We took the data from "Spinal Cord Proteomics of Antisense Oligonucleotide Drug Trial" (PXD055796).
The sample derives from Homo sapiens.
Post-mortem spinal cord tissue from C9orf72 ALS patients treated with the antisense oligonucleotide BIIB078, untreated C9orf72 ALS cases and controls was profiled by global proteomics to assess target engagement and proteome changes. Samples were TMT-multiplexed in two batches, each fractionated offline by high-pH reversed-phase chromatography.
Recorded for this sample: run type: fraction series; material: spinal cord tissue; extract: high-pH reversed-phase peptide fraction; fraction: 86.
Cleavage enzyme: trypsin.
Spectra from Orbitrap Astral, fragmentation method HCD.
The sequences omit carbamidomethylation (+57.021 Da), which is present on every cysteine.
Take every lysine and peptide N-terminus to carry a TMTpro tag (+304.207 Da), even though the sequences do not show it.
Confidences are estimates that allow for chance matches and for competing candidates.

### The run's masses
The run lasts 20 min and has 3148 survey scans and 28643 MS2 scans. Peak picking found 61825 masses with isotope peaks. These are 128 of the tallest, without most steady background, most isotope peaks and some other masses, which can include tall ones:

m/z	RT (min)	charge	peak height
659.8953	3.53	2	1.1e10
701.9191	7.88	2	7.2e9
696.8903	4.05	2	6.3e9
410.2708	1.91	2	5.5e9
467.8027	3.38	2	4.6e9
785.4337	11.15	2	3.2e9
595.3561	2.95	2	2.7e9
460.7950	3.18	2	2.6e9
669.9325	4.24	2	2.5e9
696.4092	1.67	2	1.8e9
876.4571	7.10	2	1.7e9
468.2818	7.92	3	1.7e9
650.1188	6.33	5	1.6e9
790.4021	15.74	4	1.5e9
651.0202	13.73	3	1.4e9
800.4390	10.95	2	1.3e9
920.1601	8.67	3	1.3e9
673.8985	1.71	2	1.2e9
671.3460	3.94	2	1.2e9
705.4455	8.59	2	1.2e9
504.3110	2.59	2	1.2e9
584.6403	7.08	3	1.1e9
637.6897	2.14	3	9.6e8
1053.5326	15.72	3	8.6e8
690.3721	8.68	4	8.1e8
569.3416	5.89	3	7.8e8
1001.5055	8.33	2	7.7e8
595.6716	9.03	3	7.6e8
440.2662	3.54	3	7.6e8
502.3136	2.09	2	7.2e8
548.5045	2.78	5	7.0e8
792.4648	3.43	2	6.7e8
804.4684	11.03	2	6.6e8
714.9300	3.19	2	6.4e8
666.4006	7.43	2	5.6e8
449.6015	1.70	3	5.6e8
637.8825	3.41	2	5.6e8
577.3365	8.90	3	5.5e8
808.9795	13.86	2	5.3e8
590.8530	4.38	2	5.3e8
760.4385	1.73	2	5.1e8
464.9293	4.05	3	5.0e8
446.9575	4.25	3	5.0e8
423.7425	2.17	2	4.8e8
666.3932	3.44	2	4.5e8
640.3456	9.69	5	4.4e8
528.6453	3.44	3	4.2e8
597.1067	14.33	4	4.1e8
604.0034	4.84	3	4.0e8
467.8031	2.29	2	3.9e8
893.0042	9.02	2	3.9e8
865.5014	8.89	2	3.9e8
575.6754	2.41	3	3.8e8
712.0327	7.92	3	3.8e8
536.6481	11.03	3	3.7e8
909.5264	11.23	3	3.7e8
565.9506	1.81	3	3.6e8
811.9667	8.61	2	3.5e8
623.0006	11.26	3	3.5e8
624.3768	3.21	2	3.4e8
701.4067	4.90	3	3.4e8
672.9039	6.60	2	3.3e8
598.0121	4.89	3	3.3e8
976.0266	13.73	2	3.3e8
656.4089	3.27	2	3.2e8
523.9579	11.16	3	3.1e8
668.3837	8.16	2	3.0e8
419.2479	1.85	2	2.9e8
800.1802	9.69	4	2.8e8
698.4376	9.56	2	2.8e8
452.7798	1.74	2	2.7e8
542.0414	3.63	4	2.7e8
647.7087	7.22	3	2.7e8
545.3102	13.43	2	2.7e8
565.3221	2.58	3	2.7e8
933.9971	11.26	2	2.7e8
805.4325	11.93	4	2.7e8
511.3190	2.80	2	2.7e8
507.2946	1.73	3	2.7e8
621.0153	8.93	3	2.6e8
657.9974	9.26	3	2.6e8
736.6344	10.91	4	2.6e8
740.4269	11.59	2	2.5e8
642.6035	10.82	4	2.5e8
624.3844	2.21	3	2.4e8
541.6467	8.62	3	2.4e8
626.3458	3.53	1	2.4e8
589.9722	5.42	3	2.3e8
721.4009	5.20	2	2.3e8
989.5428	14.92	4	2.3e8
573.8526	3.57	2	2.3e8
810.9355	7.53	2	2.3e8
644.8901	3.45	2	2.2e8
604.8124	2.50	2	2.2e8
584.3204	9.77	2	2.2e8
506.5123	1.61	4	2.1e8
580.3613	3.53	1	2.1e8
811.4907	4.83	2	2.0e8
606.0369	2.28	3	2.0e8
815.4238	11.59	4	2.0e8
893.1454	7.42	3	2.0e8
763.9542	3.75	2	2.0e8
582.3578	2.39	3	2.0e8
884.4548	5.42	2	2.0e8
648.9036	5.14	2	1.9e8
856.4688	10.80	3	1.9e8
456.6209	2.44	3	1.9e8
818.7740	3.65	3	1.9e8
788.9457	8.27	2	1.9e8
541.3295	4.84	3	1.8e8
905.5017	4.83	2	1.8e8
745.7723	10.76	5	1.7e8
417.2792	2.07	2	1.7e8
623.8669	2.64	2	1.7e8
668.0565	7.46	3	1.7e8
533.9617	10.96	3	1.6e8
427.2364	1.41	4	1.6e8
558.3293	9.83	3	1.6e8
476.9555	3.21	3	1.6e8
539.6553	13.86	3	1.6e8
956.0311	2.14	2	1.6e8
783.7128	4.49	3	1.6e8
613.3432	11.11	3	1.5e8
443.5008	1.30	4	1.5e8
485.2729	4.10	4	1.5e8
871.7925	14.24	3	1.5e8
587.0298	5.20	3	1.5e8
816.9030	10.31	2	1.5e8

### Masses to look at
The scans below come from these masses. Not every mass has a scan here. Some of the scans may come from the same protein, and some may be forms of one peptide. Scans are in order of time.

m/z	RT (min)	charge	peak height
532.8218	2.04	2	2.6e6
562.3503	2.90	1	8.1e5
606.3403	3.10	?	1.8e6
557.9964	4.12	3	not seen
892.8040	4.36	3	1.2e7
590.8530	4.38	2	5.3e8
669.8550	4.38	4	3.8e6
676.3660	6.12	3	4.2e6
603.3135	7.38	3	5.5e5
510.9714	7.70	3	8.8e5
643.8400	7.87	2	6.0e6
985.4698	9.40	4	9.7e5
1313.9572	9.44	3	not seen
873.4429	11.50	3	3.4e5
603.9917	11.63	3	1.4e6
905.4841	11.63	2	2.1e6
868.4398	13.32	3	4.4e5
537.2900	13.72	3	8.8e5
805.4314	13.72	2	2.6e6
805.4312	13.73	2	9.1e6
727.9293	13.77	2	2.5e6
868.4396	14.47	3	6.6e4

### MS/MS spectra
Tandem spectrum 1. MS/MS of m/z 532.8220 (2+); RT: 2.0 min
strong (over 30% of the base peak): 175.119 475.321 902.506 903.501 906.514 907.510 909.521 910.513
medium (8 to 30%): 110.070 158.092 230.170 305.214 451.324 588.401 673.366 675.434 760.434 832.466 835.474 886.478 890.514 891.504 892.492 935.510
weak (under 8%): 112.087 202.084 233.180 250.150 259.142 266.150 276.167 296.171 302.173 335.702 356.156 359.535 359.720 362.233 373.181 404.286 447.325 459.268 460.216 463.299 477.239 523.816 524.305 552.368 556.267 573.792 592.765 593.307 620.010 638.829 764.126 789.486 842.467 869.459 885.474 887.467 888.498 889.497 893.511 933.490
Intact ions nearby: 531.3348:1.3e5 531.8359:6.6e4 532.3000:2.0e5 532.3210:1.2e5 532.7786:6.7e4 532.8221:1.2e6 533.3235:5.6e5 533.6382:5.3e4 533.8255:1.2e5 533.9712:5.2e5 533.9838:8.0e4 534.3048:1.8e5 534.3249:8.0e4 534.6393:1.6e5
Marked peaks: b2+ 475.321 | y1+ 175.119 | b3+ 588.401 | y1-NH3+ 158.092 | b4+ 675.434 | b6+ 890.514 | tag ion 305.214 | immonium R-NH3 112.087 | b1+ 362.233 | y4-NH3+ 460.216 | y2-NH3+ 259.142 | y4+ 477.239 | b5+ 789.486 | y3-NH3+ 373.181 | a2+ 447.325 | p-H2O++ 523.816 | y2+ 276.167 | p-NH3++ 524.305
Potential peptides:
* GIISNTR 95%
From: VWFA and cache domain-containing protein 1 (CACHD1, Q5VU97)

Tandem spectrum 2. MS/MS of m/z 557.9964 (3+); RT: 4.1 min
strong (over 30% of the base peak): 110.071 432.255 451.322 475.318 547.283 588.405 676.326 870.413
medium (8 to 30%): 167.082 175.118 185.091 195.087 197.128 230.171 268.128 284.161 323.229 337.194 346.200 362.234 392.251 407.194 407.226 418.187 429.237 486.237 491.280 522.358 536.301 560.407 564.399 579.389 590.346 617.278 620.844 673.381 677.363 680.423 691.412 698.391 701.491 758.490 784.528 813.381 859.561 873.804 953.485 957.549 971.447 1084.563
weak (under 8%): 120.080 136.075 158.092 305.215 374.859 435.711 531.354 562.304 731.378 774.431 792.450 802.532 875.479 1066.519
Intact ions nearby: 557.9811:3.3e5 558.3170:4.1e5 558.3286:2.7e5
Marked peaks: y6-NH3++ 432.255 | y1+ 451.322 | y4+ 680.423 | b3+ 590.346 | y2+ 522.358 | y3+ 579.389 | b2+ 491.280 | b4-H2O+ 673.381 | a1+ 392.251 | b6-H2O+ 875.479 | tag ion 305.215 | b5+ 792.450 | b5-H2O+ 774.431
Potential peptides:
* DAVTTTVTGAK 99%
From: Perilipin-2 (PLIN2, Q99541)
Probably co-isolated: GLLLTGHEDGTVR, charge 3, m/z 557.98; its peaks: y1+ 175.118 | b2+ 475.318 | y5+ 547.283 | b3+ 588.405 | y6+ 676.326 | b4+ 701.491 | b6+ 859.561 | y8+ 870.413

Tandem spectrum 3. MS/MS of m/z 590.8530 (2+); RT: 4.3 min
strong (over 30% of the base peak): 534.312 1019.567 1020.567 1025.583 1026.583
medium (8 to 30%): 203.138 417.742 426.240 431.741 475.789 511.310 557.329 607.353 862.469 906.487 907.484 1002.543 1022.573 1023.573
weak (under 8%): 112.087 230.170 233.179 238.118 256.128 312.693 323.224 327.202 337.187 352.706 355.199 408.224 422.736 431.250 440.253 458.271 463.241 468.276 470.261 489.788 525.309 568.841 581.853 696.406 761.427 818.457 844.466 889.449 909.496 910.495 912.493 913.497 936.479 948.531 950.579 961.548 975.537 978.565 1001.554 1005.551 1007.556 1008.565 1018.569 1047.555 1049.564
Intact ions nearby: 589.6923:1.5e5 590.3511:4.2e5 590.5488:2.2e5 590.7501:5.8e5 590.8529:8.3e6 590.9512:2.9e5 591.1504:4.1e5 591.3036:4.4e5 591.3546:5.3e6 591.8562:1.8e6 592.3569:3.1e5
Marked peaks: b2-NH3+ 607.353 | b5-NH3+ 862.469 | y6+ 557.329 | y2+ 203.138 | b5-NH3++ 431.741 | b1+ 468.276 | b5++ 440.253 | y7-NH3+ 696.406 | b4-NH3+ 761.427 | b6-NH3+ 961.548 | b6++ 489.788 | b7++ 525.309 | a6+ 950.579 | p-H2O++ 581.853 | b6+ 978.565 | b5-H2O++ 431.250 | immonium R-NH3 112.087
Potential peptides:
* YRPGTVAL 95%
From: Histone H3.3 (H3-3A, P84243) (or a close relative)

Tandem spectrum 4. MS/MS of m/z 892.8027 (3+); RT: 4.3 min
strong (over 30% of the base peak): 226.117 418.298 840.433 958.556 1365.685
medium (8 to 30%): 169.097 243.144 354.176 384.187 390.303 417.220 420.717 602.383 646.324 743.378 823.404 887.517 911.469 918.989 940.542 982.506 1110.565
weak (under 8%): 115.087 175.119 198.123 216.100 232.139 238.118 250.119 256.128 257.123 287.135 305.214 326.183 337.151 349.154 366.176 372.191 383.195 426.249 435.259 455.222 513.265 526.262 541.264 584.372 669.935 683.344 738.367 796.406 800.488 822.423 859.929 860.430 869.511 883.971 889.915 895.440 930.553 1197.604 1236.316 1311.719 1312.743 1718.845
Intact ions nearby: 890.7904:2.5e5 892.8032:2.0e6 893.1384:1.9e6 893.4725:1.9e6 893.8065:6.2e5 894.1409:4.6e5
Marked peaks: y8+ 840.433 | b1+ 418.298 | b7+ 958.556 | y14+ 1365.685 | int PQ 226.117 | y8++ 420.717 | y10+ 982.506 | int PQQ 354.176 | b3+ 602.383 | y9+ 911.469 | y8-NH3+ 823.404 | y7+ 743.378 | int AP 169.097 | y11+ 1110.565 | y6+ 646.324 | a1+ 390.303 | b7-H2O+ 940.542 | b6+ 887.517 | y4+ 417.220 | int SAPQ 384.187 | int PSPTSA 541.264 | y8-H2O+ 822.423 | b5+ 800.488 | int PASQA 455.222 | y17++ isotope 860.430 | int PSPT 383.195 | y7++ 372.191 | int SAP 256.128 | int PASQAA 526.262 | y1+ 175.119 | a7+ 930.553 | y12+ 1197.604 | b6-H2O+ 869.511 | int ASQ 287.135 | b10+ 1311.719 | y14++ 683.344 | y17+ 1718.845 | y2+ 232.139 | y17++ 859.929 | b3-H2O+ 584.372 | int SQ 216.100 | tag ion 305.214 | int QQ 257.123 | y15-H2O++ 738.367 | int PQ-CO 198.123 | int SAP-H2O 238.118 | y18++ 895.440
Potential peptides:
* LPSPTSAPQQPASQAAPPTQGQGR 99%
From: Synapsin-1 (SYN1, P17600)

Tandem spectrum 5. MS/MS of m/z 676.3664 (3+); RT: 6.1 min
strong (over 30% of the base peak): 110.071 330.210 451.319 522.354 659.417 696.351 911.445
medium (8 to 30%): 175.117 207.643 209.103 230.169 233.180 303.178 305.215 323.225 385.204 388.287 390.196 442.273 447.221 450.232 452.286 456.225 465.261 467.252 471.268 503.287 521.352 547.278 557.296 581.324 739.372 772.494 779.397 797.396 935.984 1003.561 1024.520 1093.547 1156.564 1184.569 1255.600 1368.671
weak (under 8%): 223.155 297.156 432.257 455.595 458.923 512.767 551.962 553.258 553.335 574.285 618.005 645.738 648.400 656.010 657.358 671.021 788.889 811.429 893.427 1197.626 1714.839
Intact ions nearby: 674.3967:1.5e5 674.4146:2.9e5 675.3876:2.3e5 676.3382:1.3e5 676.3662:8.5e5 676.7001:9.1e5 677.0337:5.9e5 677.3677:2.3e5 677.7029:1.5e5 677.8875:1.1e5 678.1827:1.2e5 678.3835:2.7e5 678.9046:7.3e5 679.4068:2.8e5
Marked peaks: b5+ 911.445 | y2+ 522.354 | y1+ 451.319 | y3+ 659.417 | immonium H 110.071 | y3++ 330.210 | b3+ 696.351 | b8+ 1255.600 | b4+ 797.396 | b6+ 1024.520 | b7+ 1184.569 | int HA 209.103 | y6+ 1003.561 | b2+ 581.324 | b9+ 1368.671 | tag ion 305.215 | b1+ 452.286 | a7+ 1156.564 | b4-H2O+ 779.397 | y4+ 772.494 | a2+ 553.335 | y9-H2O++ 657.358 | b11++ 788.889 | b5-H2O+ 893.427
Potential peptides:
* FEDTNLCAIHAK 99%
From: Histone H3.3 (H3-3A, P84243) (or a close relative)

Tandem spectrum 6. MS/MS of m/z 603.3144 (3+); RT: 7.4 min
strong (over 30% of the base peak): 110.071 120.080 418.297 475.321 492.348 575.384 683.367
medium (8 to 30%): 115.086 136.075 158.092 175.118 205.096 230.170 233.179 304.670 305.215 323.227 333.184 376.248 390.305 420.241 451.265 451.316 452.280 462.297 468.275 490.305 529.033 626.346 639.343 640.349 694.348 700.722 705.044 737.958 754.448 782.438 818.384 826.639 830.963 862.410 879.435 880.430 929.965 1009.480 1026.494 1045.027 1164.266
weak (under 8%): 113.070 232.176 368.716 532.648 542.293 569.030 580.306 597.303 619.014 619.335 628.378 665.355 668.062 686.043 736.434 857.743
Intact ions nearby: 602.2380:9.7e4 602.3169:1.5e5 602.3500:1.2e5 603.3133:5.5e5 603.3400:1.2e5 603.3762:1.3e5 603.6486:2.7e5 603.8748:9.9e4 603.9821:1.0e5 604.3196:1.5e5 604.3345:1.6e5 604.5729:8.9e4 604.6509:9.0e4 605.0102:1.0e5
Marked peaks: immonium F 120.080 | b4+ 683.367 | b5+ 782.438 | b3+ 626.346 | y7+ 879.435 | y1+ 175.118 | y8+ 1026.494 | y5+ 694.348 | tag ion 305.215 | b1+ 468.275 | y3+ 451.265 | immonium Y 136.075 | y1-NH3+ 158.092 | y7-NH3+ 862.410 | y8-NH3+ 1009.480 | p-H2O+++ 597.303 | b4-H2O+ 665.355 | y4+ 580.306
Potential peptides:
* YGTGVFGQNEYLR 99%
From: Protein C1orf43 (C1orf43, Q9BWL3)

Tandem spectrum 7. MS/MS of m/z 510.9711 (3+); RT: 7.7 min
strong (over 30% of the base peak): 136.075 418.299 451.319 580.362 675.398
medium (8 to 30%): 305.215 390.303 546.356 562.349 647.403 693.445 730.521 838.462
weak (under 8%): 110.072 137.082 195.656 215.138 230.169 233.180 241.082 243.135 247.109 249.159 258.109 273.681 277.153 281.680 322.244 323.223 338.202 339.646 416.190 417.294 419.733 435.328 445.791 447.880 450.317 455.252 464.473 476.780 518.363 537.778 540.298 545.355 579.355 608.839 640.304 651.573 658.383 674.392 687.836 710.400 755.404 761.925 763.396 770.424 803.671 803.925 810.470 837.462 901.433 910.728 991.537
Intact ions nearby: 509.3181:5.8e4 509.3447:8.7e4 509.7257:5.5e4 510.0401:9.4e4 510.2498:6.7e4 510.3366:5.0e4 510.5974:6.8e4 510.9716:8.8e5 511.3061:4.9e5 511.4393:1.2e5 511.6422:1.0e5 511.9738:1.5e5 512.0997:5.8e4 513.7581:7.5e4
Marked peaks: immonium Y 136.075 | b3+ 675.398 | y2+ 580.362 | y1+ 451.319 | b1+ 418.299 | b2+ 546.356 | y3+ 693.445 | b4+ 838.462 | tag ion 305.215 | a3+ 647.403 | y2-H2O+ 562.349 | a1+ 390.303 | a4+ 810.470 | int IE-CO 215.138 | int QE 258.109 | int YI 277.153 | a2+ 518.363 | y2-H2O++ 281.680 | int IE 243.135 | int YI-CO 249.159
Potential peptides:
* IQEYIEK 70%

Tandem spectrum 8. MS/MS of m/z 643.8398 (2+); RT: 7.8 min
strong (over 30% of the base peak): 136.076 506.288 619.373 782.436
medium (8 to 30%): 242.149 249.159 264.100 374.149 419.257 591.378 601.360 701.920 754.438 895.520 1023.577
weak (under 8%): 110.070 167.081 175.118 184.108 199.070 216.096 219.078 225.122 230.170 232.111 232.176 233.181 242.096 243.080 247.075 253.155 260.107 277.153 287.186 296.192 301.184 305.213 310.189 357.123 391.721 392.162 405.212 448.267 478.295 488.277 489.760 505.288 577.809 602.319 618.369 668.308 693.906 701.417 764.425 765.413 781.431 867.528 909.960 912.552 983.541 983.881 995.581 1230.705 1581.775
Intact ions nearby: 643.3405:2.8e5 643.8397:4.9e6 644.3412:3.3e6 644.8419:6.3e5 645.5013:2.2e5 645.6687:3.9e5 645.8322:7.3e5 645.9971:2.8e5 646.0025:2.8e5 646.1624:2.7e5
Marked peaks: b4+ 782.436 | b3+ 619.373 | immonium Y 136.076 | b2+ 506.288 | b5+ 895.520 | a3+ 591.378 | a4+ 754.438 | y2+ 264.100 | b1+ 419.257 | int LQ 242.149 | b6+ 1023.577 | b3-H2O+ 601.360 | y3-H2O+ 374.149 | int LY-CO 249.159 | b2-H2O+ 488.277 | y2-NH3+ 247.075 | a2+ 478.295 | a5+ 867.528 | int QM-CO 232.111 | y3+ 392.162 | a6+ 995.581 | int QM 260.107 | int LY 277.153 | b4-NH3+ 765.413 | tag ion 305.213 | int YLQ 405.212 | b4-H2O+ 764.425 | y5+ 668.308
Potential peptides:
* NSLYLQMN 99%
From: Immunoglobulin heavy variable 3-72 (IGHV3-72, A0A0B4J1Y9) (or a close relative)

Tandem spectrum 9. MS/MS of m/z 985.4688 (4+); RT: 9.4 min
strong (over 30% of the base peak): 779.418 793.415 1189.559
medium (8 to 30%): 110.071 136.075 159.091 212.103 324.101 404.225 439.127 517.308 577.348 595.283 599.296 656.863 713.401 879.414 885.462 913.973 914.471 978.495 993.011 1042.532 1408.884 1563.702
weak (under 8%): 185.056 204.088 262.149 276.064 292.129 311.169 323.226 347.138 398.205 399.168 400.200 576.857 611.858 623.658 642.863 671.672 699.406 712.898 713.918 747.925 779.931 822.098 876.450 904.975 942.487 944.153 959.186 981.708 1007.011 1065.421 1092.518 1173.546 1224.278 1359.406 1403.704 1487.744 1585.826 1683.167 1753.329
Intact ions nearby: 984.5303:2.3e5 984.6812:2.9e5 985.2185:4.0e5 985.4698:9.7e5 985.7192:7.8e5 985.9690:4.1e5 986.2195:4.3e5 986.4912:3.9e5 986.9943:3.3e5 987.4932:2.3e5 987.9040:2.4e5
Marked peaks: y11+ 1189.559 | b8++ 793.415 | b11++ isotope 914.471 | immonium Y 136.075 | immonium W 159.091 | b10++ 885.462 | b7++ 713.401 | int PN 212.103 | b11++ 913.973 | y5+ 517.308 | b6++ 656.863 | y11++ 595.283 | int YCD 439.127 | y14+ 1563.702 | int YC 324.101 | y8+ 879.414 | b13++ 1042.532 | y4+ 404.225 | b5++ 576.857 | int CD 276.064 | b12++ 1007.011 | b11-H2O++ 904.975 | int VSC 347.138 | y10+ 1092.518 | b10-H2O++ 876.450 | b8+ 1585.826 | y2+ 262.149 | int GAY 292.129 | int PNVS 398.205 | int VPN 311.169
Potential peptides:
* KAESQCLCPSGWAGAYCDVPNVSCDIAASR with an M+1 precursor 99%
From: Neurogenic locus notch homolog protein 2 (NOTCH2, Q04721)

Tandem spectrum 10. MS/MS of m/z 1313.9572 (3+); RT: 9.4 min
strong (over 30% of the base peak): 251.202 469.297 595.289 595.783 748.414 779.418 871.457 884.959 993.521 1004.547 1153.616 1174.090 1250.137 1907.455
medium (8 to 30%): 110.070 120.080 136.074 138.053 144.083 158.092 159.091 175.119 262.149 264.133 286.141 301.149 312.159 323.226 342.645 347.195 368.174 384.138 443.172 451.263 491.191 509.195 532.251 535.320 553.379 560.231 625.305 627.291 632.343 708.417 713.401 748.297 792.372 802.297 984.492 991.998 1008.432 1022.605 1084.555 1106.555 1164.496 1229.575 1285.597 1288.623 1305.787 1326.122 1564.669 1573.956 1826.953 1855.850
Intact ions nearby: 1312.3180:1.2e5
Marked peaks: y11++ 595.289 | b3++ 469.297 | y2+ 262.149 | b15++ 1106.555 | y12+ 1288.623 | y6+ 632.343 | y1-NH3+ 158.092 | b7++ 713.401 | immonium W 159.091 | y1+ 175.119 | y7+ 792.372 | immonium Y 136.074 | b11+ 1826.953
Potential peptides:
* KAESQCLCPSGWAGAYCDVPNVSCDIAASR with an M+2 precursor 80%
From: Neurogenic locus notch homolog protein 2 (NOTCH2, Q04721), if the peptide is right

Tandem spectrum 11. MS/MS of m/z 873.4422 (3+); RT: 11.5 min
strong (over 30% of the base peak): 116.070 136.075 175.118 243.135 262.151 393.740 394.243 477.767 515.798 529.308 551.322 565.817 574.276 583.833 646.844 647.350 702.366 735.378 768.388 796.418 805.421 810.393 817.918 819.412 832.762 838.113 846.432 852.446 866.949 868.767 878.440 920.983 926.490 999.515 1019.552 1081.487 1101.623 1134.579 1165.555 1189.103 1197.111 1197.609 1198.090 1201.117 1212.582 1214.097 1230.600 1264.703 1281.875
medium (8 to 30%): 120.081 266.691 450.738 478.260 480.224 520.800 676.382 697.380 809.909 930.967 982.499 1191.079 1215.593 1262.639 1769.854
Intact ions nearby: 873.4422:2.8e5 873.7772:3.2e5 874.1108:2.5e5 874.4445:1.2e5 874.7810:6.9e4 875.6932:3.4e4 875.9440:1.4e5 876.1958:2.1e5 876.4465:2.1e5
Marked peaks: b11++ 768.388 | y9-CH4SO+ 1019.552 | b19-NH3++ 1214.097 | b17-H2O++ 1134.579 | y5-CH4SO+ 529.308 | immonium Y 136.075 | b9++ 646.844 | y1+ 175.118 | b13-NH3++ 866.949 | b10-NH3++ 702.366 | b4++ 393.740 | y7-CH4SO+ 805.421 | b6-NH3++ 477.767 | y2+ 262.151 | b12-NH3++ 810.393 | y11-CH4SO+ 1262.639 | b12-H2O++ 809.909 | y4+ 480.224 | b14-H2O++ 930.967 | immonium F 120.081 | b7-H2O++ 520.800 | y8+ 982.499
Potential peptides:
* LRPDANSAYQDTLEFLM[Oxidation]ASR 90%
From: FERM, ARHGEF and pleckstrin domain-containing protein 1 (FARP1, Q9Y4F1)

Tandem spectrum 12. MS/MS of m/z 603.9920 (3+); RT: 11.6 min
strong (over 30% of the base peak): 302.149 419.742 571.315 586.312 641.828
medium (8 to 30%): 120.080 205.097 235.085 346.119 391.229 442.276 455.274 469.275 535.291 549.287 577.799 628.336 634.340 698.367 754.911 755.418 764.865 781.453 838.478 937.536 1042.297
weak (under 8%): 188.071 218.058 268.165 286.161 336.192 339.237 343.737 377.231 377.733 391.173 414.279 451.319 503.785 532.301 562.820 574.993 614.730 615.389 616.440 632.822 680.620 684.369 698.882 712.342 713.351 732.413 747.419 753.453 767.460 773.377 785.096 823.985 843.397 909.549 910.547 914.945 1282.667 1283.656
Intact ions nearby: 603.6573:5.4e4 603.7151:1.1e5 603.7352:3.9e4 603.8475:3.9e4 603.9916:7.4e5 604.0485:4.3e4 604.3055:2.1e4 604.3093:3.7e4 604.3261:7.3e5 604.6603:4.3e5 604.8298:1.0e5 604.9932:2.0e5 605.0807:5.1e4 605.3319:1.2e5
Marked peaks: y2+ 302.149 | b2+ 571.315 | b9++ 641.828 | b5++ 419.742 | b6++ 469.275 | int CGQ 346.119 | b11++ isotope 755.418 | y1+ 205.097 | b1+ 442.276 | b11++ 754.911 | b4++ 391.229 | b8++ 577.799 | b6+ 937.536 | b5+ 838.478 | b4+ 781.453 | b7++ 549.287 | b10++ 698.367 | b9-H2O++ 632.822 | a4+ 753.453 | int CG 218.058 | b9+ 1282.667 | int PIG 268.165 | b2++ 286.161 | a6+ 909.549 | a1+ 414.279
Potential peptides:
* HEPIGVCGQIIPW 99%
From: Aldehyde dehydrogenase 1A1 (ALDH1A1, P00352) (or a close relative)

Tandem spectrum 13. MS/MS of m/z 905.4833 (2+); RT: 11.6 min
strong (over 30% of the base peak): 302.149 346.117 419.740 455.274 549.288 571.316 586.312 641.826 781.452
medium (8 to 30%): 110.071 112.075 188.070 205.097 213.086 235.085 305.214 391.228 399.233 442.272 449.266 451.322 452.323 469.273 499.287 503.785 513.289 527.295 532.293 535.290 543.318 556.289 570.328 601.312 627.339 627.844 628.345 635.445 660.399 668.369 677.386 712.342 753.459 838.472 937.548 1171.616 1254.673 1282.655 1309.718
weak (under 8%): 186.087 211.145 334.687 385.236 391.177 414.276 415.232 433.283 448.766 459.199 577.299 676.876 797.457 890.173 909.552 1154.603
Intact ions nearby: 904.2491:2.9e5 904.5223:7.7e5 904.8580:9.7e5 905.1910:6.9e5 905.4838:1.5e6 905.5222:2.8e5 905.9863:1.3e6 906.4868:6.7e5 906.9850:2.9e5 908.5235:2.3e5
The same neutral mass as scan 12, at another charge and at about the same time. Recurring here: scan 12's b5+, b6+, b6++, b7++, b9+, b9++, y1+ and y2+.
Marked peaks: y2+ 302.149 | b2+ 571.316 | b9++ 641.826 | b7++ 549.288 | b4+ 781.452 | int CGQ 346.117 | b6+ 937.548 | immonium H 110.071 | a4+ 753.459 | b5+ 838.472 | y1+ 205.097 | b1+ 442.272 | b9+ 1282.655 | b6++ 469.273 | a2+ 543.318 | tag ion 305.214 | b3+ 668.369 | a6+ 909.552 | int CGQI 459.199 | a1+ 414.276 | int GQ 186.087 | y3+ 415.232 | b8+ 1154.603 | int PI 211.145
Potential peptides:
* HEPIGVCGQIIPW 99%
From: Aldehyde dehydrogenase 1A1 (ALDH1A1, P00352) (or a close relative)

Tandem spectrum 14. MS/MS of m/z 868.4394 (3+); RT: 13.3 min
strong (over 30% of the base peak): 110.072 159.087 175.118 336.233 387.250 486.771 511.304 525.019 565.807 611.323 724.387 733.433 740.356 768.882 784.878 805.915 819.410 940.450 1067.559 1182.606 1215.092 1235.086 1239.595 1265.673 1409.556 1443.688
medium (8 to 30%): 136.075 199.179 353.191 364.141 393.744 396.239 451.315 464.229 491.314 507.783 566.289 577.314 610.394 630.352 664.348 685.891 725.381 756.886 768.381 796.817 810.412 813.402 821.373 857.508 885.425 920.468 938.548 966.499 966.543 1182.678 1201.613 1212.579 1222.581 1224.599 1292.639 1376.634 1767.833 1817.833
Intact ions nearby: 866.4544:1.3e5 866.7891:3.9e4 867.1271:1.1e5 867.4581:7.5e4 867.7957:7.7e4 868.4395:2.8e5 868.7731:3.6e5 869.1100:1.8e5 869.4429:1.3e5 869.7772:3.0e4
Marked peaks: b8++ 565.807 | b6++ 486.771 | b11++ 768.882 | y6+ 724.387 | b19++ 1215.092 | b12++ 819.410 | y1+ 175.118 | b3++ 336.233 | y9+ 1067.559 | y10+ 1182.606 | y4+ 464.229 | y8+ 966.499 | b4++ 393.744 | immonium Y 136.075 | y5+ 577.314 | b12-H2O++ 810.412 | b5+ 857.508 | y11-H2O+ 1292.639 | y16+ 1817.833
Potential peptides:
* LRPDAN[Deamidated]SAYQDTLEFLMASR 98%
From: FERM, ARHGEF and pleckstrin domain-containing protein 1 (FARP1, Q9Y4F1)

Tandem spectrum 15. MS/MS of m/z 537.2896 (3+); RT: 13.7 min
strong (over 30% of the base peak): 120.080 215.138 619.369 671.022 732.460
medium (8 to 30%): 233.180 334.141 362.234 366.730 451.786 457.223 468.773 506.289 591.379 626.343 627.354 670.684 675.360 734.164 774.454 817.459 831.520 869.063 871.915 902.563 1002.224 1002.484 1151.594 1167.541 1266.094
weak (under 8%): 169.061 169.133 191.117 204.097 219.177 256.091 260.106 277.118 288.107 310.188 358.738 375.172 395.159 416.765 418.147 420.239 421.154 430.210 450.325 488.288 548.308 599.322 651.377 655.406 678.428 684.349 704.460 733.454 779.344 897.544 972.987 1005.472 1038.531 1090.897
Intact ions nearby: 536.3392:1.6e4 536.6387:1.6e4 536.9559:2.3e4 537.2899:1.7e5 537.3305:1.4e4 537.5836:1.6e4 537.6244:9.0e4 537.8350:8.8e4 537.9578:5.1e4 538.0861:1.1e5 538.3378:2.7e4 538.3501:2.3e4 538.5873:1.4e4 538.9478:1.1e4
Marked peaks: y2+ 215.138 | b4+ 619.369 | b5+ 732.460 | immonium F 120.080 | b3+ 506.289 | b7+ 902.563 | a4+ 591.379 | b6+ 831.520 | b1+ 362.234 | int FEG 334.141 | int FE 277.118 | a5+ 704.460 | b3-H2O+ 488.288 | y3+ 375.172 | y7+ 779.344
Potential peptides:
* GGSLIVAFEGCPV 99%
From: Destrin (DSTN, P60981)

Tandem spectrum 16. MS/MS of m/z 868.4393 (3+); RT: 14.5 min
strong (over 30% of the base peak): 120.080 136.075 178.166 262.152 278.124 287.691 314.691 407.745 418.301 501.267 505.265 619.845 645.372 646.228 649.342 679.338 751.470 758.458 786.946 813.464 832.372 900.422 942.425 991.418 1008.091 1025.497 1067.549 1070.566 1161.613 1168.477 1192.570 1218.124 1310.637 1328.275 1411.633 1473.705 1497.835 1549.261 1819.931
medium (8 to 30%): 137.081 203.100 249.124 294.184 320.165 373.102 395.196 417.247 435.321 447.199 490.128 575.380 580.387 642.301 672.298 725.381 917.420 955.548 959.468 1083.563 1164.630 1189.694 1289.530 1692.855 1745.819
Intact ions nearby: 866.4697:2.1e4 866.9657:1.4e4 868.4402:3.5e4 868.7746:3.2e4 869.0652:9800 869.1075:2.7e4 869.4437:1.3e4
Marked peaks: b1+ 418.301 | y2+ 262.152 | immonium F 120.080 | b16++ 1070.566 | y16-H2O++ 900.422 | y11+ 1310.637 | y9+ 1067.549 | immonium Y 136.075 | y12+ 1473.705 | y4-NH3+ 447.199
Potential peptides:
* LRPDAN[Deamidated]SAYQDTLEFLMASR 30%
From: FERM, ARHGEF and pleckstrin domain-containing protein 1 (FARP1, Q9Y4F1), if the peptide is right

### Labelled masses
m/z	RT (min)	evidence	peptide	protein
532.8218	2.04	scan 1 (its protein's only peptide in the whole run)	GIISNTR	CACHD1 (rests on one peptide)
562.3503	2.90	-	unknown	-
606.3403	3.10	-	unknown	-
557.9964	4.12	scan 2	DAVTTTVTGAK	PLIN2
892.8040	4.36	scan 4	LPSPTSAPQQPASQAAPPTQGQGR	SYN1
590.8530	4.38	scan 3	YRPGTVAL	H3-3A (or a close relative)
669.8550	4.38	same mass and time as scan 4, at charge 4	LPSPTSAPQQPASQAAPPTQGQGR	SYN1
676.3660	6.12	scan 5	FEDTNLCAIHAK	H3-3A (or a close relative)
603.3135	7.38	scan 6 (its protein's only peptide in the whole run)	YGTGVFGQNEYLR	C1orf43 (rests on one peptide)
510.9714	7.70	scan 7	IQEYIEK (uncertain)	-
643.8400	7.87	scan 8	NSLYLQMN	IGHV3-72 (or a close relative)
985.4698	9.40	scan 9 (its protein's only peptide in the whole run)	KAESQCLCPSGWAGAYCDVPNVSCDIAASR with an M+1 precursor	NOTCH2 (rests on one peptide)
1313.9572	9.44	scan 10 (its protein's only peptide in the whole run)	KAESQCLCPSGWAGAYCDVPNVSCDIAASR with an M+2 precursor (uncertain)	NOTCH2, if the peptide is right (rests on one peptide)
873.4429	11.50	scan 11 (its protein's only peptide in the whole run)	LRPDANSAYQDTLEFLM[Oxidation]ASR	FARP1 (rests on one peptide)
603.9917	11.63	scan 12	HEPIGVCGQIIPW	ALDH1A1 (or a close relative)
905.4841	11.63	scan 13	HEPIGVCGQIIPW	ALDH1A1 (or a close relative)
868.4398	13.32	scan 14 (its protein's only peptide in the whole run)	LRPDAN[Deamidated]SAYQDTLEFLMASR	FARP1 (rests on one peptide)
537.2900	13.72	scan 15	GGSLIVAFEGCPV	DSTN
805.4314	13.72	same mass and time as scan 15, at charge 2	GGSLIVAFEGCPV	DSTN
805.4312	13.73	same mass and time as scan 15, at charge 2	GGSLIVAFEGCPV	DSTN
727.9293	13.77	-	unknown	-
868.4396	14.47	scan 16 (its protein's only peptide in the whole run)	LRPDAN[Deamidated]SAYQDTLEFLMASR (only a guess)	FARP1, if the peptide is right (rests on one peptide)

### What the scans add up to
- Scans 3 and 5: 2 peptides of Histone H3.3 (H3-3A, P84243). These scans cover residues 42-49 and 105-116 of its 136 residues. Each could also come from a close relative.